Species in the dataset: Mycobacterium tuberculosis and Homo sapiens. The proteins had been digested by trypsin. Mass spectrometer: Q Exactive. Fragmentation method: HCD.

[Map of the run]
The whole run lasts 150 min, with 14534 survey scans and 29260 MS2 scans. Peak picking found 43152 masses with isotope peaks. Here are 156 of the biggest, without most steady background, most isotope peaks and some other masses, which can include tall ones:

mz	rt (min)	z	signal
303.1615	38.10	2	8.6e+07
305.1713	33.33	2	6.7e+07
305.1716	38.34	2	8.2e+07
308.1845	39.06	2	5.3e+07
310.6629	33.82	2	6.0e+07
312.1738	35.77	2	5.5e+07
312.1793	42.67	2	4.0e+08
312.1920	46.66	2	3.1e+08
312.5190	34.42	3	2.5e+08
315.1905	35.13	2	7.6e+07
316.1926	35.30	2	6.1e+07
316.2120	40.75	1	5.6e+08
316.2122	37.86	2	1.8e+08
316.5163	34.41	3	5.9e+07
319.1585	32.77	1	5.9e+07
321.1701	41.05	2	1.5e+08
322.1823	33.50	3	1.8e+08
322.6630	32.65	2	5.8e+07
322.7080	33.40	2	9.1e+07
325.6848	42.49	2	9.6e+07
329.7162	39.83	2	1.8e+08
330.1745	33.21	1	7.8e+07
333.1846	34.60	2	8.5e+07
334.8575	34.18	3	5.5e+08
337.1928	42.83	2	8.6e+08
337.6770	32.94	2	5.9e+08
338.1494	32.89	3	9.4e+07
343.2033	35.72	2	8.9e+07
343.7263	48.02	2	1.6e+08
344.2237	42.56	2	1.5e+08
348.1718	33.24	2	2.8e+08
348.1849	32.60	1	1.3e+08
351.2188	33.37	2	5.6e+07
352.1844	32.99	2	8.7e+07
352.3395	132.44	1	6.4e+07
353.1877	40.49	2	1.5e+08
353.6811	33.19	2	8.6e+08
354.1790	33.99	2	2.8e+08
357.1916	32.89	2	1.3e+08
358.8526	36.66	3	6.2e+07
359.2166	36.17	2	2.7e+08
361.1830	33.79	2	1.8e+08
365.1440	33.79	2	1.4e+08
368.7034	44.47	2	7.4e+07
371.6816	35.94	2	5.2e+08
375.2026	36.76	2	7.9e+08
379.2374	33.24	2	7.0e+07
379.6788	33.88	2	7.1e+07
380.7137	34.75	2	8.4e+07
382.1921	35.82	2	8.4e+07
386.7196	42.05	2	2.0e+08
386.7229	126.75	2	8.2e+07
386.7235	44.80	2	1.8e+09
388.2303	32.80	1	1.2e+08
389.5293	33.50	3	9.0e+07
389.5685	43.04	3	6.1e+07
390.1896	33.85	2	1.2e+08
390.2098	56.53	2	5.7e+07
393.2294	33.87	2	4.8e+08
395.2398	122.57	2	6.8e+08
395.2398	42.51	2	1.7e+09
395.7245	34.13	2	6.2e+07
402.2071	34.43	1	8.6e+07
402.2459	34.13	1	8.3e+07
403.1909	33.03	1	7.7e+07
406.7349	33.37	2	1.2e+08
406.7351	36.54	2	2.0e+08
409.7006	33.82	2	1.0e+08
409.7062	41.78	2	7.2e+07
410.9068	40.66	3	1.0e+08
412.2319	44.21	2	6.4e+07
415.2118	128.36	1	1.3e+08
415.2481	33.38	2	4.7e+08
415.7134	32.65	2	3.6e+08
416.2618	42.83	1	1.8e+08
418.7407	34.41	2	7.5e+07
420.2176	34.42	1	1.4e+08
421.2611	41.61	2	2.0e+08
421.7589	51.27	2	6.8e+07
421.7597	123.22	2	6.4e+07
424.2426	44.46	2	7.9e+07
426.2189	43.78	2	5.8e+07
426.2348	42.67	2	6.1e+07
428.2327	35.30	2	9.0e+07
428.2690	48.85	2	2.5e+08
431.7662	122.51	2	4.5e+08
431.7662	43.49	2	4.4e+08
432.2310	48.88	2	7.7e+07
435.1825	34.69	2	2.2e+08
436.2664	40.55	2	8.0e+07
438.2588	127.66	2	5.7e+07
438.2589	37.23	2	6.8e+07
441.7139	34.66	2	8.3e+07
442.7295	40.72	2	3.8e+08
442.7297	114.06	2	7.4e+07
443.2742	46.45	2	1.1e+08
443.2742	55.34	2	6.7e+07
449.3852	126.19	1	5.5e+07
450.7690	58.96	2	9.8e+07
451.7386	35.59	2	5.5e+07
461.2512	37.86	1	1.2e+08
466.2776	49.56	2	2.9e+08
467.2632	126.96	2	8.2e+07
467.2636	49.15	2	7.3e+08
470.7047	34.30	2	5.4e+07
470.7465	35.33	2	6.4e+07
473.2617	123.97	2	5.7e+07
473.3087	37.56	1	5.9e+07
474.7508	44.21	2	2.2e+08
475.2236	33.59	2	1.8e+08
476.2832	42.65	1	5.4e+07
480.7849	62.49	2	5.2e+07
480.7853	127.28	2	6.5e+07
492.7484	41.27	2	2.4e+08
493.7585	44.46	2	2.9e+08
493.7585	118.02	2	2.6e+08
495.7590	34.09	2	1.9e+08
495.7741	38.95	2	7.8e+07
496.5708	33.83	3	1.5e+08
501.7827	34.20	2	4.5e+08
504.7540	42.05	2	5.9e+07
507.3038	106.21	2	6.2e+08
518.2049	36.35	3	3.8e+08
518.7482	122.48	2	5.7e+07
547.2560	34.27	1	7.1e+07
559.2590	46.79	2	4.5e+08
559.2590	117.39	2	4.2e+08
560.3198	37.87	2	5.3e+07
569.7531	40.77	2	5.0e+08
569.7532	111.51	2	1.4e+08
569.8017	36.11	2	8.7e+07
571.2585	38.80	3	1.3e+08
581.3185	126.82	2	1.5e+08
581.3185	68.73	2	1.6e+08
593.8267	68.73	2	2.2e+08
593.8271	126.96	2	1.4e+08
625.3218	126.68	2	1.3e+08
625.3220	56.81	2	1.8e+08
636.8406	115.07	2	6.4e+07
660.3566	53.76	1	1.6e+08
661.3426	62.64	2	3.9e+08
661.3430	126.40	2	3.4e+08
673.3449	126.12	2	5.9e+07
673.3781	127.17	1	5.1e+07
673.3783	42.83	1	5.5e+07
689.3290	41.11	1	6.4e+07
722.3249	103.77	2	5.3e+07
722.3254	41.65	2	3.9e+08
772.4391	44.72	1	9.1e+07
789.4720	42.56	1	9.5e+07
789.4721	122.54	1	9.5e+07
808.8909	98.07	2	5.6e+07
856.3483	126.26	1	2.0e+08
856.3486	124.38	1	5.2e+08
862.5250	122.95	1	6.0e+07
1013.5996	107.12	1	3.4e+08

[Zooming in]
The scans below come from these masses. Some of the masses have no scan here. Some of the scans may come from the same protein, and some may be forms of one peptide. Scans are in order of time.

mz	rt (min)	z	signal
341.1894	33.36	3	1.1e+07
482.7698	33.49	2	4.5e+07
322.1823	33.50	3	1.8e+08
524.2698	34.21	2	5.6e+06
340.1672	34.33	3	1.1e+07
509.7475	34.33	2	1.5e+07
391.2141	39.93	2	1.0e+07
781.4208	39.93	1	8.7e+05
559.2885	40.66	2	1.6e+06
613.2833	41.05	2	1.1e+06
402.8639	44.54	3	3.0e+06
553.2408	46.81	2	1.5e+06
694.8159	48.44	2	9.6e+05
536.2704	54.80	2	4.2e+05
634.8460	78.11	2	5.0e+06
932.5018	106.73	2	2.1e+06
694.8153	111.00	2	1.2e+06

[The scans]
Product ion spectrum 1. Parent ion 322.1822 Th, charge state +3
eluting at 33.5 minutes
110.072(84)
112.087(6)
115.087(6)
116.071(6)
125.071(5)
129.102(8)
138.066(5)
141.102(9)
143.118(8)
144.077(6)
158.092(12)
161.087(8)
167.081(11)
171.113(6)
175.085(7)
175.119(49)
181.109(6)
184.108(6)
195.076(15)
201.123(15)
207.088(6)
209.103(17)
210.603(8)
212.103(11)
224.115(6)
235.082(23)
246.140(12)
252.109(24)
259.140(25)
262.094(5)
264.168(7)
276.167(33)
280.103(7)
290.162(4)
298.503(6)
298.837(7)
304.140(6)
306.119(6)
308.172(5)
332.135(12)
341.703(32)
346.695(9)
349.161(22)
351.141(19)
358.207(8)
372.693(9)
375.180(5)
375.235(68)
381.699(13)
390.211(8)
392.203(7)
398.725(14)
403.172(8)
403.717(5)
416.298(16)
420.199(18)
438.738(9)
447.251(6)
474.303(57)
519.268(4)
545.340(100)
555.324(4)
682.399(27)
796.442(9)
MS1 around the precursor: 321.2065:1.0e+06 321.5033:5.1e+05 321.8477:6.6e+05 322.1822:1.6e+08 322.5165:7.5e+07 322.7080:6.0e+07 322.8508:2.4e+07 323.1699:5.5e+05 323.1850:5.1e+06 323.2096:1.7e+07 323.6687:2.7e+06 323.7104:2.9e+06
Possible peptides:
1. APNHAVVTR (99%)
From: Serotransferrin (TF, P02787)
What each peak is: 110.072 imm. H | 112.087 imm. R-17 | 141.102 a2 | 143.118 internal AV-28 | 158.092 y1-17 | 171.113 internal AV | 175.119 y1 | 181.109 internal HA-28 | 184.108 internal PN-28 | 201.123 internal VT | 209.103 internal HA | 210.603 b4(2+) | 212.103 internal PN | 224.115 internal NH-28 | 252.109 internal NH | 259.140 y2-17 | 264.168 y5-18(2+) | 276.167 y2 | 298.503 y8(3+) | 308.172 internal HAV | 341.703 y6(2+) | 349.161 internal PNH | 358.207 y3-17 | 375.235 y3 | 390.211 y7-17(2+) | 392.203 a4 | 398.725 y7(2+) | 403.172 b4-17 | 420.199 b4 | 438.738 y8-17(2+) | 447.251 y8(2+) | 474.303 y4 | 519.268 internal PNHAV | 545.340 y5 | 682.399 y6 | 796.442 y7

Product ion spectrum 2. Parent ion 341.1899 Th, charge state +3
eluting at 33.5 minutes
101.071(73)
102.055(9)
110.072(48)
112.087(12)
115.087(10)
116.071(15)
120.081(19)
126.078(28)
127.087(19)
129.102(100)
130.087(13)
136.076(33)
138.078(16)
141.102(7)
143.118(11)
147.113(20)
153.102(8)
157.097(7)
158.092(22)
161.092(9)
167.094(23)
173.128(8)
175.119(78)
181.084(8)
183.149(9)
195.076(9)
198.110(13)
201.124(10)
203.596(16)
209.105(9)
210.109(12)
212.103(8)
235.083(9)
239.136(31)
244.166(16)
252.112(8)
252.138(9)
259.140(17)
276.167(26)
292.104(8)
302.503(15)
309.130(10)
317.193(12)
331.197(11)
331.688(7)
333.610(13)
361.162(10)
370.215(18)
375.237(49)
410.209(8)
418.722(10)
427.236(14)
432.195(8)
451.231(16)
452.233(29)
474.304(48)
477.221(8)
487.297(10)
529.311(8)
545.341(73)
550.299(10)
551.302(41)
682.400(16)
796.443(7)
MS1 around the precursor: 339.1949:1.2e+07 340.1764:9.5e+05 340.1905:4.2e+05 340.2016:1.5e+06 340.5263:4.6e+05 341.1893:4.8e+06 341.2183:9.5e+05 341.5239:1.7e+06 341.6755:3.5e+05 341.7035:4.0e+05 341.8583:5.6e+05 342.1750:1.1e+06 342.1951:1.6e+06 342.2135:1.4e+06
Compared with scan 1, the neutral mass is about 57.02 Da heavier. Recurring here: that scan's y1, y2, y3, y4 and y5. Shifted by that mass, divided by the ion's charge: that scan's b4 to 477.221, y6(2+) to 370.215, y7(2+) to 427.236.
Possible peptides:
1. APNH(cam)AVVTR (55%)
2. (cam)-APNHAVVTR (15%)
The doubt is over which residue is modified.
From: Serotransferrin (TF, P02787), if the peptide is right
What each peak is (first sequence): 110.072 imm. H | 112.087 imm. R-17 | 141.102 a2 | 158.092 y1-17 | 175.119 y1 | 259.140 y2-17 | 276.167 y2 | 370.215 y6(2+) | 375.237 y3 | 418.722 y7-17(2+) | 427.236 y7(2+) | 474.304 y4 | 477.221 b4 | 545.341 y5

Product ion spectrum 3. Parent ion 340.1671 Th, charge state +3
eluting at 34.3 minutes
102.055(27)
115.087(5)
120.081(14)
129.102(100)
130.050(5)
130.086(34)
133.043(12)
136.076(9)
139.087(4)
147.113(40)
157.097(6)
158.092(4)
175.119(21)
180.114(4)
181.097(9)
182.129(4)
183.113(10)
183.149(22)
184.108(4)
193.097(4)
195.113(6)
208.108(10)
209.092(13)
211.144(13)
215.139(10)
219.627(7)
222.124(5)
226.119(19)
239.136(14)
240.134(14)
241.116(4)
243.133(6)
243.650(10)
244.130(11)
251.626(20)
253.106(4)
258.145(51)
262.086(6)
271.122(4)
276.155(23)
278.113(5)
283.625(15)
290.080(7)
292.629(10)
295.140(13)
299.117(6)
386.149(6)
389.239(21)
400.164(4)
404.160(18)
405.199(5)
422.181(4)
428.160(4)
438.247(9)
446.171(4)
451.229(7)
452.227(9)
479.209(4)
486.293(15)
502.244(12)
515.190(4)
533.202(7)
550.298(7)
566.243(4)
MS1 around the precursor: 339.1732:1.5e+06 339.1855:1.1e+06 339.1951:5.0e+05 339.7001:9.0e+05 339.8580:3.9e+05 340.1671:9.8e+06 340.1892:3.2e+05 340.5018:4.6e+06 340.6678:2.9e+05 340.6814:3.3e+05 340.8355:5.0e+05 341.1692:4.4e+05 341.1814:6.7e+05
Possible peptides:
1. DKC(cam)EPLEK (99%)
From: Alpha-1-acid glycoprotein 1 (ORM1, P02763) (or a close relative)
What each peak is: 102.055 imm. E | 129.102 y1-18 | 130.086 y1-17 | 133.043 imm. C(cam) | 147.113 y1 | 226.119 b2-18 | 243.650 y4(2+) | 244.130 b2 | 258.145 y2-18 | 276.155 y2 | 386.149 b3-18 | 389.239 y3 | 404.160 b3 | 486.293 y4 | 515.190 b4-18 | 533.202 b4

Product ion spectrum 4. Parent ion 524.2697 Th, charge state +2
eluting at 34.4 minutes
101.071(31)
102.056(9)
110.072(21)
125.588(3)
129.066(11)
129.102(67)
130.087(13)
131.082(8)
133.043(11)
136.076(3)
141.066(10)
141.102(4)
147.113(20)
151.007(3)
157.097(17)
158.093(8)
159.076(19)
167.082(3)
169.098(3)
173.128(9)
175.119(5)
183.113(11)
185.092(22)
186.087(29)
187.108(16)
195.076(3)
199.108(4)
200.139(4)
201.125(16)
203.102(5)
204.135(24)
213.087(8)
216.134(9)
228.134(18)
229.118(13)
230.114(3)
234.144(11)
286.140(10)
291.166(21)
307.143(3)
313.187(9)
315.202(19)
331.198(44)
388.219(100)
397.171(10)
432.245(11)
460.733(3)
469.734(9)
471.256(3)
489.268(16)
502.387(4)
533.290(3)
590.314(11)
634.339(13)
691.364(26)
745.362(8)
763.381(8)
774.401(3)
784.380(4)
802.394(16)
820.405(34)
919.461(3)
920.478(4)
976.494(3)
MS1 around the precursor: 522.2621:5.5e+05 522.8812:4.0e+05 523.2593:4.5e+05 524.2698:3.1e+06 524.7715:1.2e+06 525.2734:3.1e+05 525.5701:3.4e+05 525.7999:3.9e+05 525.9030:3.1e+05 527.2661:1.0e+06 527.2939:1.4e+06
Possible peptides:
1. AGVE(cam)TTTPSK (60%)
From: Immunoglobulin lambda constant 2 (IGLC2, P0DOY2) (or a close relative), if the peptide is right
What each peak is: 101.071 a2 | 129.066 b2 | 129.102 y1-18 | 130.087 y1-17 | 147.113 y1 | 200.139 a3 | 216.134 y2-18 | 228.134 b3 | 234.144 y2 | 286.140 internal TPS | 313.187 y3-18 | 331.198 y3 | 432.245 y4 | 533.290 y5 | 634.339 y6 | 802.394 y7-18 | 820.405 y7 | 976.494 y9

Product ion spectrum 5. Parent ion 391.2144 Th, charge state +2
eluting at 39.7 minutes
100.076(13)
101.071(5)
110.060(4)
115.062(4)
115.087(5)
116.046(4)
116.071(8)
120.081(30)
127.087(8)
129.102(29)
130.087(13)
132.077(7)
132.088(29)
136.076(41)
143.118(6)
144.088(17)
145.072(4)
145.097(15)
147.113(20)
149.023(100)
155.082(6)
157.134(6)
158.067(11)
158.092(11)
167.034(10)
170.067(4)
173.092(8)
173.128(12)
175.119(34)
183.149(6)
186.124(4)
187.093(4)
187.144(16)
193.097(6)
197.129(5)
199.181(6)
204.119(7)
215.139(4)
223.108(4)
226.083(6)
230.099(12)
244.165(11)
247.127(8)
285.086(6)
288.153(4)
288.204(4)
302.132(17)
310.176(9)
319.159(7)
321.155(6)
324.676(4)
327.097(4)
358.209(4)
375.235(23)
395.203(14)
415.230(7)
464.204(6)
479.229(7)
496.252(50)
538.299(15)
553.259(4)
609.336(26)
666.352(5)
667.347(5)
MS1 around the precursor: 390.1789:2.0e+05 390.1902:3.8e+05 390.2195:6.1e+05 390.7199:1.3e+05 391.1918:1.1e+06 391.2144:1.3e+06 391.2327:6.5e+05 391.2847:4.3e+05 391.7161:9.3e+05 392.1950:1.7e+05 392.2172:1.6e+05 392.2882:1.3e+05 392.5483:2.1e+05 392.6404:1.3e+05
Possible peptides:
1. ATITGYR (95%)
From: Fibronectin (FN1, P02751)
What each peak is: 136.076 imm. Y | 145.097 a2 | 155.082 b2-18 | 158.092 y1-17 | 173.092 b2 | 175.119 y1 | 321.155 y2-17 | 395.203 y3 | 479.229 y4-17 | 496.252 y4 | 609.336 y5

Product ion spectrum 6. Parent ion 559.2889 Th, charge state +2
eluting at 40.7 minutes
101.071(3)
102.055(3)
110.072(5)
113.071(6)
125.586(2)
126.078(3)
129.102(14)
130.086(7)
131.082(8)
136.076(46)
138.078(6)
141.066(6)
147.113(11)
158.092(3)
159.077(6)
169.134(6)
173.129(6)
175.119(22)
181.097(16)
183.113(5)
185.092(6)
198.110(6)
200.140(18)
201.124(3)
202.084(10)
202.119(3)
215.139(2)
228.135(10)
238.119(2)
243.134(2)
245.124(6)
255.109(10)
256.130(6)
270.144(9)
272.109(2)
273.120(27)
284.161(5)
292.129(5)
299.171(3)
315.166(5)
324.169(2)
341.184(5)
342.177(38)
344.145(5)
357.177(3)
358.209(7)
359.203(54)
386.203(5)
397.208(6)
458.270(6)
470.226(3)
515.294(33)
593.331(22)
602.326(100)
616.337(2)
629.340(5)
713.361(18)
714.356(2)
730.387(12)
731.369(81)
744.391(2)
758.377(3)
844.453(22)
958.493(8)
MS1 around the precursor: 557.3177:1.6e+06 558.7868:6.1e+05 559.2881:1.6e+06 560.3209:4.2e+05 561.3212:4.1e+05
Possible peptides:
1. GSQLEDQALR isolated at M+1 (45%)
What each peak is: 101.071 imm. Q | 102.055 imm. E | 158.092 y1-17 | 175.119 y1 | 245.124 a3 | 255.109 b3-18 | 273.120 b3 | 358.209 a4 | 386.203 b4 | 602.326 y5 | 713.361 y6-18 | 731.369 y6 | 844.453 y7

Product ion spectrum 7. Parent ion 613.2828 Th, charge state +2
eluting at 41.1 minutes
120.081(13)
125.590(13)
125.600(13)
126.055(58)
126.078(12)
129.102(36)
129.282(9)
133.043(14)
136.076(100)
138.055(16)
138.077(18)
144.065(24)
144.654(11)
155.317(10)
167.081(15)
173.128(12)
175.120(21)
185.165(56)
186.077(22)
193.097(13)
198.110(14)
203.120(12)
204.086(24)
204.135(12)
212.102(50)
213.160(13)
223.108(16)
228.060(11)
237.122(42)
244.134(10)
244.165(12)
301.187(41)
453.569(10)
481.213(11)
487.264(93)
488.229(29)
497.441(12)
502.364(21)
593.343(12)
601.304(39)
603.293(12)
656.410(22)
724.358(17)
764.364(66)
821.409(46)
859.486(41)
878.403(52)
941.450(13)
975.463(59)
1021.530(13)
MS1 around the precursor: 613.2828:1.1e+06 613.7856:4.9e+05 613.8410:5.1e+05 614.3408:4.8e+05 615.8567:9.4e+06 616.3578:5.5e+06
Possible peptides:
1. YSPNYNPQSR (99%)
From: Ceruloplasmin (CP, P00450)
What each peak is: 136.076 imm. Y | 175.120 y1 | 223.108 a2 | 487.264 y4 | 488.229 y8(2+) | 601.304 y5 | 764.364 y6 | 878.403 y7 | 975.463 y8

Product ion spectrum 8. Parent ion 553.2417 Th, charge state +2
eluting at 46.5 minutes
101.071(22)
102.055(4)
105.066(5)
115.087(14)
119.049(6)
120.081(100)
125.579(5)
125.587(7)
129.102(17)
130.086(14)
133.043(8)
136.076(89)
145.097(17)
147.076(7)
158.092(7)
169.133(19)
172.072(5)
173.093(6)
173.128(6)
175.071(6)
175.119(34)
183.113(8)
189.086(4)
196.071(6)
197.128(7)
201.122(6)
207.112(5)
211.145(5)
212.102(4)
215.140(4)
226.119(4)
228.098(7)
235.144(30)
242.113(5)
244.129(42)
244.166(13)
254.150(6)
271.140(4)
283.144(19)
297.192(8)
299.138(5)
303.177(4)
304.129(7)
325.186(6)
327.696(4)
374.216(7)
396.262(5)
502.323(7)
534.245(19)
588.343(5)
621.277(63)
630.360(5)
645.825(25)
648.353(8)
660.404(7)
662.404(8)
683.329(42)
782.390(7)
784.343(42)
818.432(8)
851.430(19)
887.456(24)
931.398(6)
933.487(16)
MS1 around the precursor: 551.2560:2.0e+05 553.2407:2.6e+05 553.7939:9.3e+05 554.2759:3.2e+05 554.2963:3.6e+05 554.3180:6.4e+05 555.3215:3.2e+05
Possible peptides:
1. SSFYSC(cam)AAGR (99%)
From: Chitotriosidase-1 (CHIT1, Q13231)
What each peak is: 120.081 imm. F | 133.043 imm. C(cam) | 136.076 imm. Y | 147.076 a2 | 158.092 y1-17 | 175.071 b2 | 175.119 y1 | 303.177 y3 | 304.129 b3-18 | 374.216 y4 | 534.245 y5 | 621.277 y6 | 784.343 y7 | 931.398 y8

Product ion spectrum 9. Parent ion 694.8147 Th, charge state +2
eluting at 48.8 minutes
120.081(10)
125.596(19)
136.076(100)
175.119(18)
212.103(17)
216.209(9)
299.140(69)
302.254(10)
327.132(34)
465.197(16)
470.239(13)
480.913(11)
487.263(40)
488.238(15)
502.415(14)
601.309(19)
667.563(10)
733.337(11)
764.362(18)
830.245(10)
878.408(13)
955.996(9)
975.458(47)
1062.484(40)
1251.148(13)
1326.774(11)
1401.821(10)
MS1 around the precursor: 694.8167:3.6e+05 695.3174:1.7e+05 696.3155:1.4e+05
Against scan 7, the neutral mass is about 163.06 Da heavier. Shared peaks include scan 7's y1, y4, y5, y6, y7, y8 and y8(2+).
Possible peptides:
1. YYSPNYNPQSR (99%)
From: Ceruloplasmin (CP, P00450)
What each peak is: 136.076 imm. Y | 175.119 y1 | 212.103 internal PN | 299.140 a2 | 327.132 b2 | 470.239 y4-17 | 487.263 y4 | 488.238 y8(2+) | 601.309 y5 | 764.362 y6 | 878.408 y7 | 975.458 y8 | 1062.484 y9

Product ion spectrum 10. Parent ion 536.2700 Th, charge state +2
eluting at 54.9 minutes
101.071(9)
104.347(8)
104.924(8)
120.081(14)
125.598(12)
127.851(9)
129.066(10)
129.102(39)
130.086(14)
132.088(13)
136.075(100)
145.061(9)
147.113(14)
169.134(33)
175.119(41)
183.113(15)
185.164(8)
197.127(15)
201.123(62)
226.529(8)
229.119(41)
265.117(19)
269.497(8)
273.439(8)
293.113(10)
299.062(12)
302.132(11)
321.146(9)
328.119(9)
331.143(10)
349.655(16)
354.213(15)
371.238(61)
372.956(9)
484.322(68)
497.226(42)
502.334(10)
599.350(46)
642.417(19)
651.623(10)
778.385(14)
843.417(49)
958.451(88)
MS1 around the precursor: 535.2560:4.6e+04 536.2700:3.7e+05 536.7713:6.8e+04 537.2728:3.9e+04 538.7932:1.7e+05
Possible peptides:
1. IDEDDIPVR (99%)
From: Complement C4-B (C4B, P0C0L5) (or a close relative)
What each peak is: 169.134 internal PV-28 | 175.119 y1 | 197.127 internal PV | 201.123 a2 | 229.119 b2 | 354.213 y3-17 | 371.238 y3 | 484.322 y4 | 599.350 y5 | 843.417 y7 | 958.451 y8

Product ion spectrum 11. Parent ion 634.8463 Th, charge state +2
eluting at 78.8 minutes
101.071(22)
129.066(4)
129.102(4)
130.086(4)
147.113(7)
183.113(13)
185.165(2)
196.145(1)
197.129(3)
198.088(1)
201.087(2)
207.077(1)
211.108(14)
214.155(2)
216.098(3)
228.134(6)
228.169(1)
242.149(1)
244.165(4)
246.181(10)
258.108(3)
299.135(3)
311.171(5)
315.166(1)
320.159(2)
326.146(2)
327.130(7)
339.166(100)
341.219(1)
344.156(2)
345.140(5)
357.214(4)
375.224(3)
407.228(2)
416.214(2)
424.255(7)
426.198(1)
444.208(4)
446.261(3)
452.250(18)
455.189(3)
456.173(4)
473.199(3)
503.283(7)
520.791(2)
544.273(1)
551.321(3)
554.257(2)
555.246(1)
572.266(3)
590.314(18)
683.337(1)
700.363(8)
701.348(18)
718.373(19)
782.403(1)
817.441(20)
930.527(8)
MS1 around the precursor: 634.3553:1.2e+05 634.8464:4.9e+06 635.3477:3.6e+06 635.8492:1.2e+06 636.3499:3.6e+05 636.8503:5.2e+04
Possible peptides: no confident match

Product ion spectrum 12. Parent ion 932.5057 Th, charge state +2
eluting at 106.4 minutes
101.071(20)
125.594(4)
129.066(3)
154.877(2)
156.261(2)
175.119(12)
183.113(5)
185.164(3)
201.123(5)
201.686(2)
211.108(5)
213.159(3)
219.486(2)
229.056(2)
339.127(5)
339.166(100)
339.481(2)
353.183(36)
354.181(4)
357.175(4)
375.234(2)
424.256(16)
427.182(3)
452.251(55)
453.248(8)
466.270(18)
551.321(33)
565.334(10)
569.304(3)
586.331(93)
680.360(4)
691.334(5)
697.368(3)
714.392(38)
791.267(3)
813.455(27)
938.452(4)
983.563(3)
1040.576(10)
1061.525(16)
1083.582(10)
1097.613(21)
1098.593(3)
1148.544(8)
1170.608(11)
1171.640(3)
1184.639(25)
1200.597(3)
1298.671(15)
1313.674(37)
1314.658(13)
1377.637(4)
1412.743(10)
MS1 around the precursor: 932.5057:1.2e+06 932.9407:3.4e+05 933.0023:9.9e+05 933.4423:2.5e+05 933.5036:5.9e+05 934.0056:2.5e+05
Possible peptides:
1. SPPAVVEE(me)KWKPQAQR (20%)
2. SPPAVVEEK(me)WKPQAQR (5%)
3. SPPAVVEEKWK(me)PQAQR (5%)
The doubt is over which residue is modified.
From: Zinc finger protein 618 (ZNF618, Q5T7W0), if the peptide is right
What each peak is (first sequence): 101.071 imm. Q | 175.119 y1 | 353.183 b4 | 424.256 a5 | 452.251 b5 | 551.321 b6 | 569.304 b10(2+) | 586.331 internal E(me)KWK | 680.360 b7 | 1184.639 y9 | 1313.674 y10 | 1412.743 y11

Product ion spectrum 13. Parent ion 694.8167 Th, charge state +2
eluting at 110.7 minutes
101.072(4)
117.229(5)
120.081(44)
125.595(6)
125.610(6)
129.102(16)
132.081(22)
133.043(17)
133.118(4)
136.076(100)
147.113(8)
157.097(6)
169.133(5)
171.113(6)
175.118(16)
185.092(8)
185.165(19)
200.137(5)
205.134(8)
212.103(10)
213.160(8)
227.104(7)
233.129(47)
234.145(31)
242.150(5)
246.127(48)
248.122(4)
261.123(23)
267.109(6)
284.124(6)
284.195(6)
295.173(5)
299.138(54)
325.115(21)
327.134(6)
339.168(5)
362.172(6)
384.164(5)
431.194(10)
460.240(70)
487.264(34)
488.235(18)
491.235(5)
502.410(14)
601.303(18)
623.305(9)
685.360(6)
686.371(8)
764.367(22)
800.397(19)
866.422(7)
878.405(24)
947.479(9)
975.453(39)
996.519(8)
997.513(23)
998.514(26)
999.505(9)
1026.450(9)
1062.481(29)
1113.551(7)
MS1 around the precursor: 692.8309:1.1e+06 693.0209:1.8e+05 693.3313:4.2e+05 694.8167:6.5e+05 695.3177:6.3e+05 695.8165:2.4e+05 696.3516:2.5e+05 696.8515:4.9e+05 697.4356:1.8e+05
Same precursor as scan 9, but 62 min later. Recurring here: scan 9's y1, y4, y5, y6, y7, y8, y8(2+) and y9.
Possible peptides:
1. YYSPNYNPQSR (99%)
From: Ceruloplasmin (CP, P00450)
What each peak is: 101.072 imm. Q | 136.076 imm. Y | 175.118 y1 | 299.138 a2 | 327.134 b2 | 431.194 y7-17(2+) | 487.264 y4 | 488.235 y8(2+) | 601.303 y5 | 764.367 y6 | 878.405 y7 | 975.453 y8 | 1062.481 y9

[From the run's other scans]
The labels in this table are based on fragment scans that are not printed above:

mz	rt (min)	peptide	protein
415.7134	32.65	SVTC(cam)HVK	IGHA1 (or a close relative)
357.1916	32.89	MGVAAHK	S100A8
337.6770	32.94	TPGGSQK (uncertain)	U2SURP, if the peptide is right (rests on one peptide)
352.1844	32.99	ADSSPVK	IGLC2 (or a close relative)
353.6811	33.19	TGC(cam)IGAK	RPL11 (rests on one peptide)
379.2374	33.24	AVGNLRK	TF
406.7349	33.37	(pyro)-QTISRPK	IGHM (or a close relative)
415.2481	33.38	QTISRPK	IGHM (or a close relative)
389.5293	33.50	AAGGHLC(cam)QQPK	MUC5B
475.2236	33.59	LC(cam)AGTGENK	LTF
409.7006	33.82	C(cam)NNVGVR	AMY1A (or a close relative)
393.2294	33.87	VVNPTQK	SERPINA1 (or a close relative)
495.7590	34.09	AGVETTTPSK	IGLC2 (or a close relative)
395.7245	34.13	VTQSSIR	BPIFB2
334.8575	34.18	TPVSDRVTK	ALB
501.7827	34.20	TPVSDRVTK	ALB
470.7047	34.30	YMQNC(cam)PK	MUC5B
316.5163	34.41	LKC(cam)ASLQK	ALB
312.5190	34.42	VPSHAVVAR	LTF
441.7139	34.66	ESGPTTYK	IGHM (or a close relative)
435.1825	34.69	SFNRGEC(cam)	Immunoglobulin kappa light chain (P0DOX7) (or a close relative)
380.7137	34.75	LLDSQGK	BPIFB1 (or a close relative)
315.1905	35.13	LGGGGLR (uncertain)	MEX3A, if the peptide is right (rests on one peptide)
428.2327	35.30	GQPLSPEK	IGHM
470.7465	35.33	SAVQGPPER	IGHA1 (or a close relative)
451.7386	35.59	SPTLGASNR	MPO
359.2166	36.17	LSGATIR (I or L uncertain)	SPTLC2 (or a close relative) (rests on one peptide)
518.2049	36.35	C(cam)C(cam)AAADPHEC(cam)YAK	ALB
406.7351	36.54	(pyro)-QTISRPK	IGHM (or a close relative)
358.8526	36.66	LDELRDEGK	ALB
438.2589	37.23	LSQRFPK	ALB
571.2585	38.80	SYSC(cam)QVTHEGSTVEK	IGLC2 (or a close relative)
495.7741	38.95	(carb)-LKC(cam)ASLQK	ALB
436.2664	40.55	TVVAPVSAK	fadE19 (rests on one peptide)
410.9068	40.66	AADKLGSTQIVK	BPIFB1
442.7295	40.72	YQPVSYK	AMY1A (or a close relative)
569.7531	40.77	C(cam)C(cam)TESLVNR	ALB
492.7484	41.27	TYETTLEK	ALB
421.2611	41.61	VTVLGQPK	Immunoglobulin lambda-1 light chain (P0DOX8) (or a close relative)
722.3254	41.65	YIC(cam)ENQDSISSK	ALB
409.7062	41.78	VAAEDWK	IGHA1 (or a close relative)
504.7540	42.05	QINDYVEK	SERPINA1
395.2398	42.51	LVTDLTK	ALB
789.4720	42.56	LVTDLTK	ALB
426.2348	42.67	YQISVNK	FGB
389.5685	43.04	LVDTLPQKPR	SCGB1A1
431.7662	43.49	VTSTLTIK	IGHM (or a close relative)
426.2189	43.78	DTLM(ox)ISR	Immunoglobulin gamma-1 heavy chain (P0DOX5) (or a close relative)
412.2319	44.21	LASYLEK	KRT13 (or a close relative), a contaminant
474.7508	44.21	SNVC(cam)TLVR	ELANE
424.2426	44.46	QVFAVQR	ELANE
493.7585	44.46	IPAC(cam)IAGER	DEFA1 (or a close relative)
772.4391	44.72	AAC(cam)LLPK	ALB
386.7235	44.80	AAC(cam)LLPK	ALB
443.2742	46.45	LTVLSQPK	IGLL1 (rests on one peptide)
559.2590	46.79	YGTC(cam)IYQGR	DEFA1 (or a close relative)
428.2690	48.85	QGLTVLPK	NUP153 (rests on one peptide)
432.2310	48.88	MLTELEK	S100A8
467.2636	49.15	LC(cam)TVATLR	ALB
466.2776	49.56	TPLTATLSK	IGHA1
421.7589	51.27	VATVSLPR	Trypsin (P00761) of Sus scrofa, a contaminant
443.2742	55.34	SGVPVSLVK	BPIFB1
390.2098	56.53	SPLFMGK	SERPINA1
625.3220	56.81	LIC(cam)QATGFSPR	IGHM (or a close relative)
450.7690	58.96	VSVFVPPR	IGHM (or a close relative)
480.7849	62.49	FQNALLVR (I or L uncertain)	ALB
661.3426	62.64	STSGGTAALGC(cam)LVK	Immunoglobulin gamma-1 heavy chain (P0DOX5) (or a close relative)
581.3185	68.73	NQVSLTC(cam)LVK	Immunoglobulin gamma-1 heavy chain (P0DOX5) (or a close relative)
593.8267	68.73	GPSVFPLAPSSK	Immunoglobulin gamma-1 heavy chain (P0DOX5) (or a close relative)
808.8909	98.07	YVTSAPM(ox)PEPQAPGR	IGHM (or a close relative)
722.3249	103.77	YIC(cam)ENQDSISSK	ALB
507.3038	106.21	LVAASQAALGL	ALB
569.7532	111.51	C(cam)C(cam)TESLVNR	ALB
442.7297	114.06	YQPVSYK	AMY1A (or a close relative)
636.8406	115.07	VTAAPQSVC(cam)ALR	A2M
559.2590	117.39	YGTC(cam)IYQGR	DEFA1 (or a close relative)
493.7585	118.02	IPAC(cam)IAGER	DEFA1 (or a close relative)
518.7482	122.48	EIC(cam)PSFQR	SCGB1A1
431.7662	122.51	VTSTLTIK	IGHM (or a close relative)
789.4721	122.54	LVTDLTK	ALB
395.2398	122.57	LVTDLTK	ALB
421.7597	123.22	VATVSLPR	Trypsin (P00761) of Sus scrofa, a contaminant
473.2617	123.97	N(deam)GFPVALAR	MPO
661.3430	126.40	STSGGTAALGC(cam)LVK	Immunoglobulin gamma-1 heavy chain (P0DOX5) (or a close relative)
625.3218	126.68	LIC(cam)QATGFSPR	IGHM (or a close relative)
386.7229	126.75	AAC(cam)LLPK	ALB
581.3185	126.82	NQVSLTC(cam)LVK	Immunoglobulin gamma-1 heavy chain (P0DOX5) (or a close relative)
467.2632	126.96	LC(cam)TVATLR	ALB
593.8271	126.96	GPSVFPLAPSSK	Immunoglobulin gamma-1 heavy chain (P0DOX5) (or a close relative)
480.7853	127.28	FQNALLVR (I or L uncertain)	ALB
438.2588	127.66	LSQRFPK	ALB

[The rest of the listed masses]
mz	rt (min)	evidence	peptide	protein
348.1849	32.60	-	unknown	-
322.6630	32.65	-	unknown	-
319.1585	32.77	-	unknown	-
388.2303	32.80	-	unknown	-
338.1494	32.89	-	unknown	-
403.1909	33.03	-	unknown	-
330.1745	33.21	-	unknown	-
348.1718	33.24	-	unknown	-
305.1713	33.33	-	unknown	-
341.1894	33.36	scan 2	APNH(cam)AVVTR (uncertain)	TF, if the peptide is right
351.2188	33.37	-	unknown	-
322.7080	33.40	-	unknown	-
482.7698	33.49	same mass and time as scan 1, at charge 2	APNHAVVTR	TF
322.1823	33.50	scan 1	APNHAVVTR	TF
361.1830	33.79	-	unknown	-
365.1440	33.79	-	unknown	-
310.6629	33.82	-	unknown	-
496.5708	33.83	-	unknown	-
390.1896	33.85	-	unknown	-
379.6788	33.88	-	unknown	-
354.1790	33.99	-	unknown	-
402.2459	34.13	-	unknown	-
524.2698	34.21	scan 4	AGVE(cam)TTTPSK (uncertain)	IGLC2 (or a close relative), if the peptide is right
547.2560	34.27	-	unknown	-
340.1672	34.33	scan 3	DKC(cam)EPLEK	ORM1 (or a close relative)
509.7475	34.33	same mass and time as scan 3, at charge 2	DKC(cam)EPLEK	ORM1 (or a close relative)
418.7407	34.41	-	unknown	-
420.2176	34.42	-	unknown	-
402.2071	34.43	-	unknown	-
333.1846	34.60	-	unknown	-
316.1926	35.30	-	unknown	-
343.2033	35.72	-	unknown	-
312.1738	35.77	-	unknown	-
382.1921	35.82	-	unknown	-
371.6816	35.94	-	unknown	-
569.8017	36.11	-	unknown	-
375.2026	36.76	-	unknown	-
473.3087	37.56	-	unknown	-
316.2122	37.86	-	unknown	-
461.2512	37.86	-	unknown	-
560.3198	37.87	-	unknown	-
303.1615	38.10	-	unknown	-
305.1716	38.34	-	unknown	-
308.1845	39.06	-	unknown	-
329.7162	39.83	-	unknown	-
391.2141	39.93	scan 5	ATITGYR	FN1
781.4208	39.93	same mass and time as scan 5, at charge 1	ATITGYR	FN1
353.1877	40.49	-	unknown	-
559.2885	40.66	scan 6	GSQLEDQALR isolated at M+1 (only a guess)	-
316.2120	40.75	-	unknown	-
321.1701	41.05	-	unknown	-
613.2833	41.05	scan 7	YSPNYNPQSR	CP
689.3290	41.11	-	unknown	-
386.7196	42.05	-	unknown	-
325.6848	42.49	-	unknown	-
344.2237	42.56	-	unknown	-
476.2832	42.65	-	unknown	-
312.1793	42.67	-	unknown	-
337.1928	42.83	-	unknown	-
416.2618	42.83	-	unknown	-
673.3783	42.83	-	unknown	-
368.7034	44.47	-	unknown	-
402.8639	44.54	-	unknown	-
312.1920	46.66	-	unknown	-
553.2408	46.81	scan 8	SSFYSC(cam)AAGR	CHIT1
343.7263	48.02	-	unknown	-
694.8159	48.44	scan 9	YYSPNYNPQSR	CP
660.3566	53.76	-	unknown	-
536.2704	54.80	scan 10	IDEDDIPVR	C4B (or a close relative)
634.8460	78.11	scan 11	unknown	-
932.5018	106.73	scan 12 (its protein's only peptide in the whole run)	SPPAVVEE(me)KWKPQAQR (only a guess)	ZNF618, if the peptide is right (rests on one peptide)
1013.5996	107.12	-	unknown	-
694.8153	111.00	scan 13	YYSPNYNPQSR	CP
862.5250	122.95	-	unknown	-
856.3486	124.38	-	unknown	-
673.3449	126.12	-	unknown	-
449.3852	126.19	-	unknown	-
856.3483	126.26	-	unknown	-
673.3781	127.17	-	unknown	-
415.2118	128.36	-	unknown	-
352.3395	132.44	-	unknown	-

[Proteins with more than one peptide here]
- Scans 7, 9 and 13: 2 peptides of Ceruloplasmin (CP, P00450). These scans cover residues 490-500 of its 1065 residues.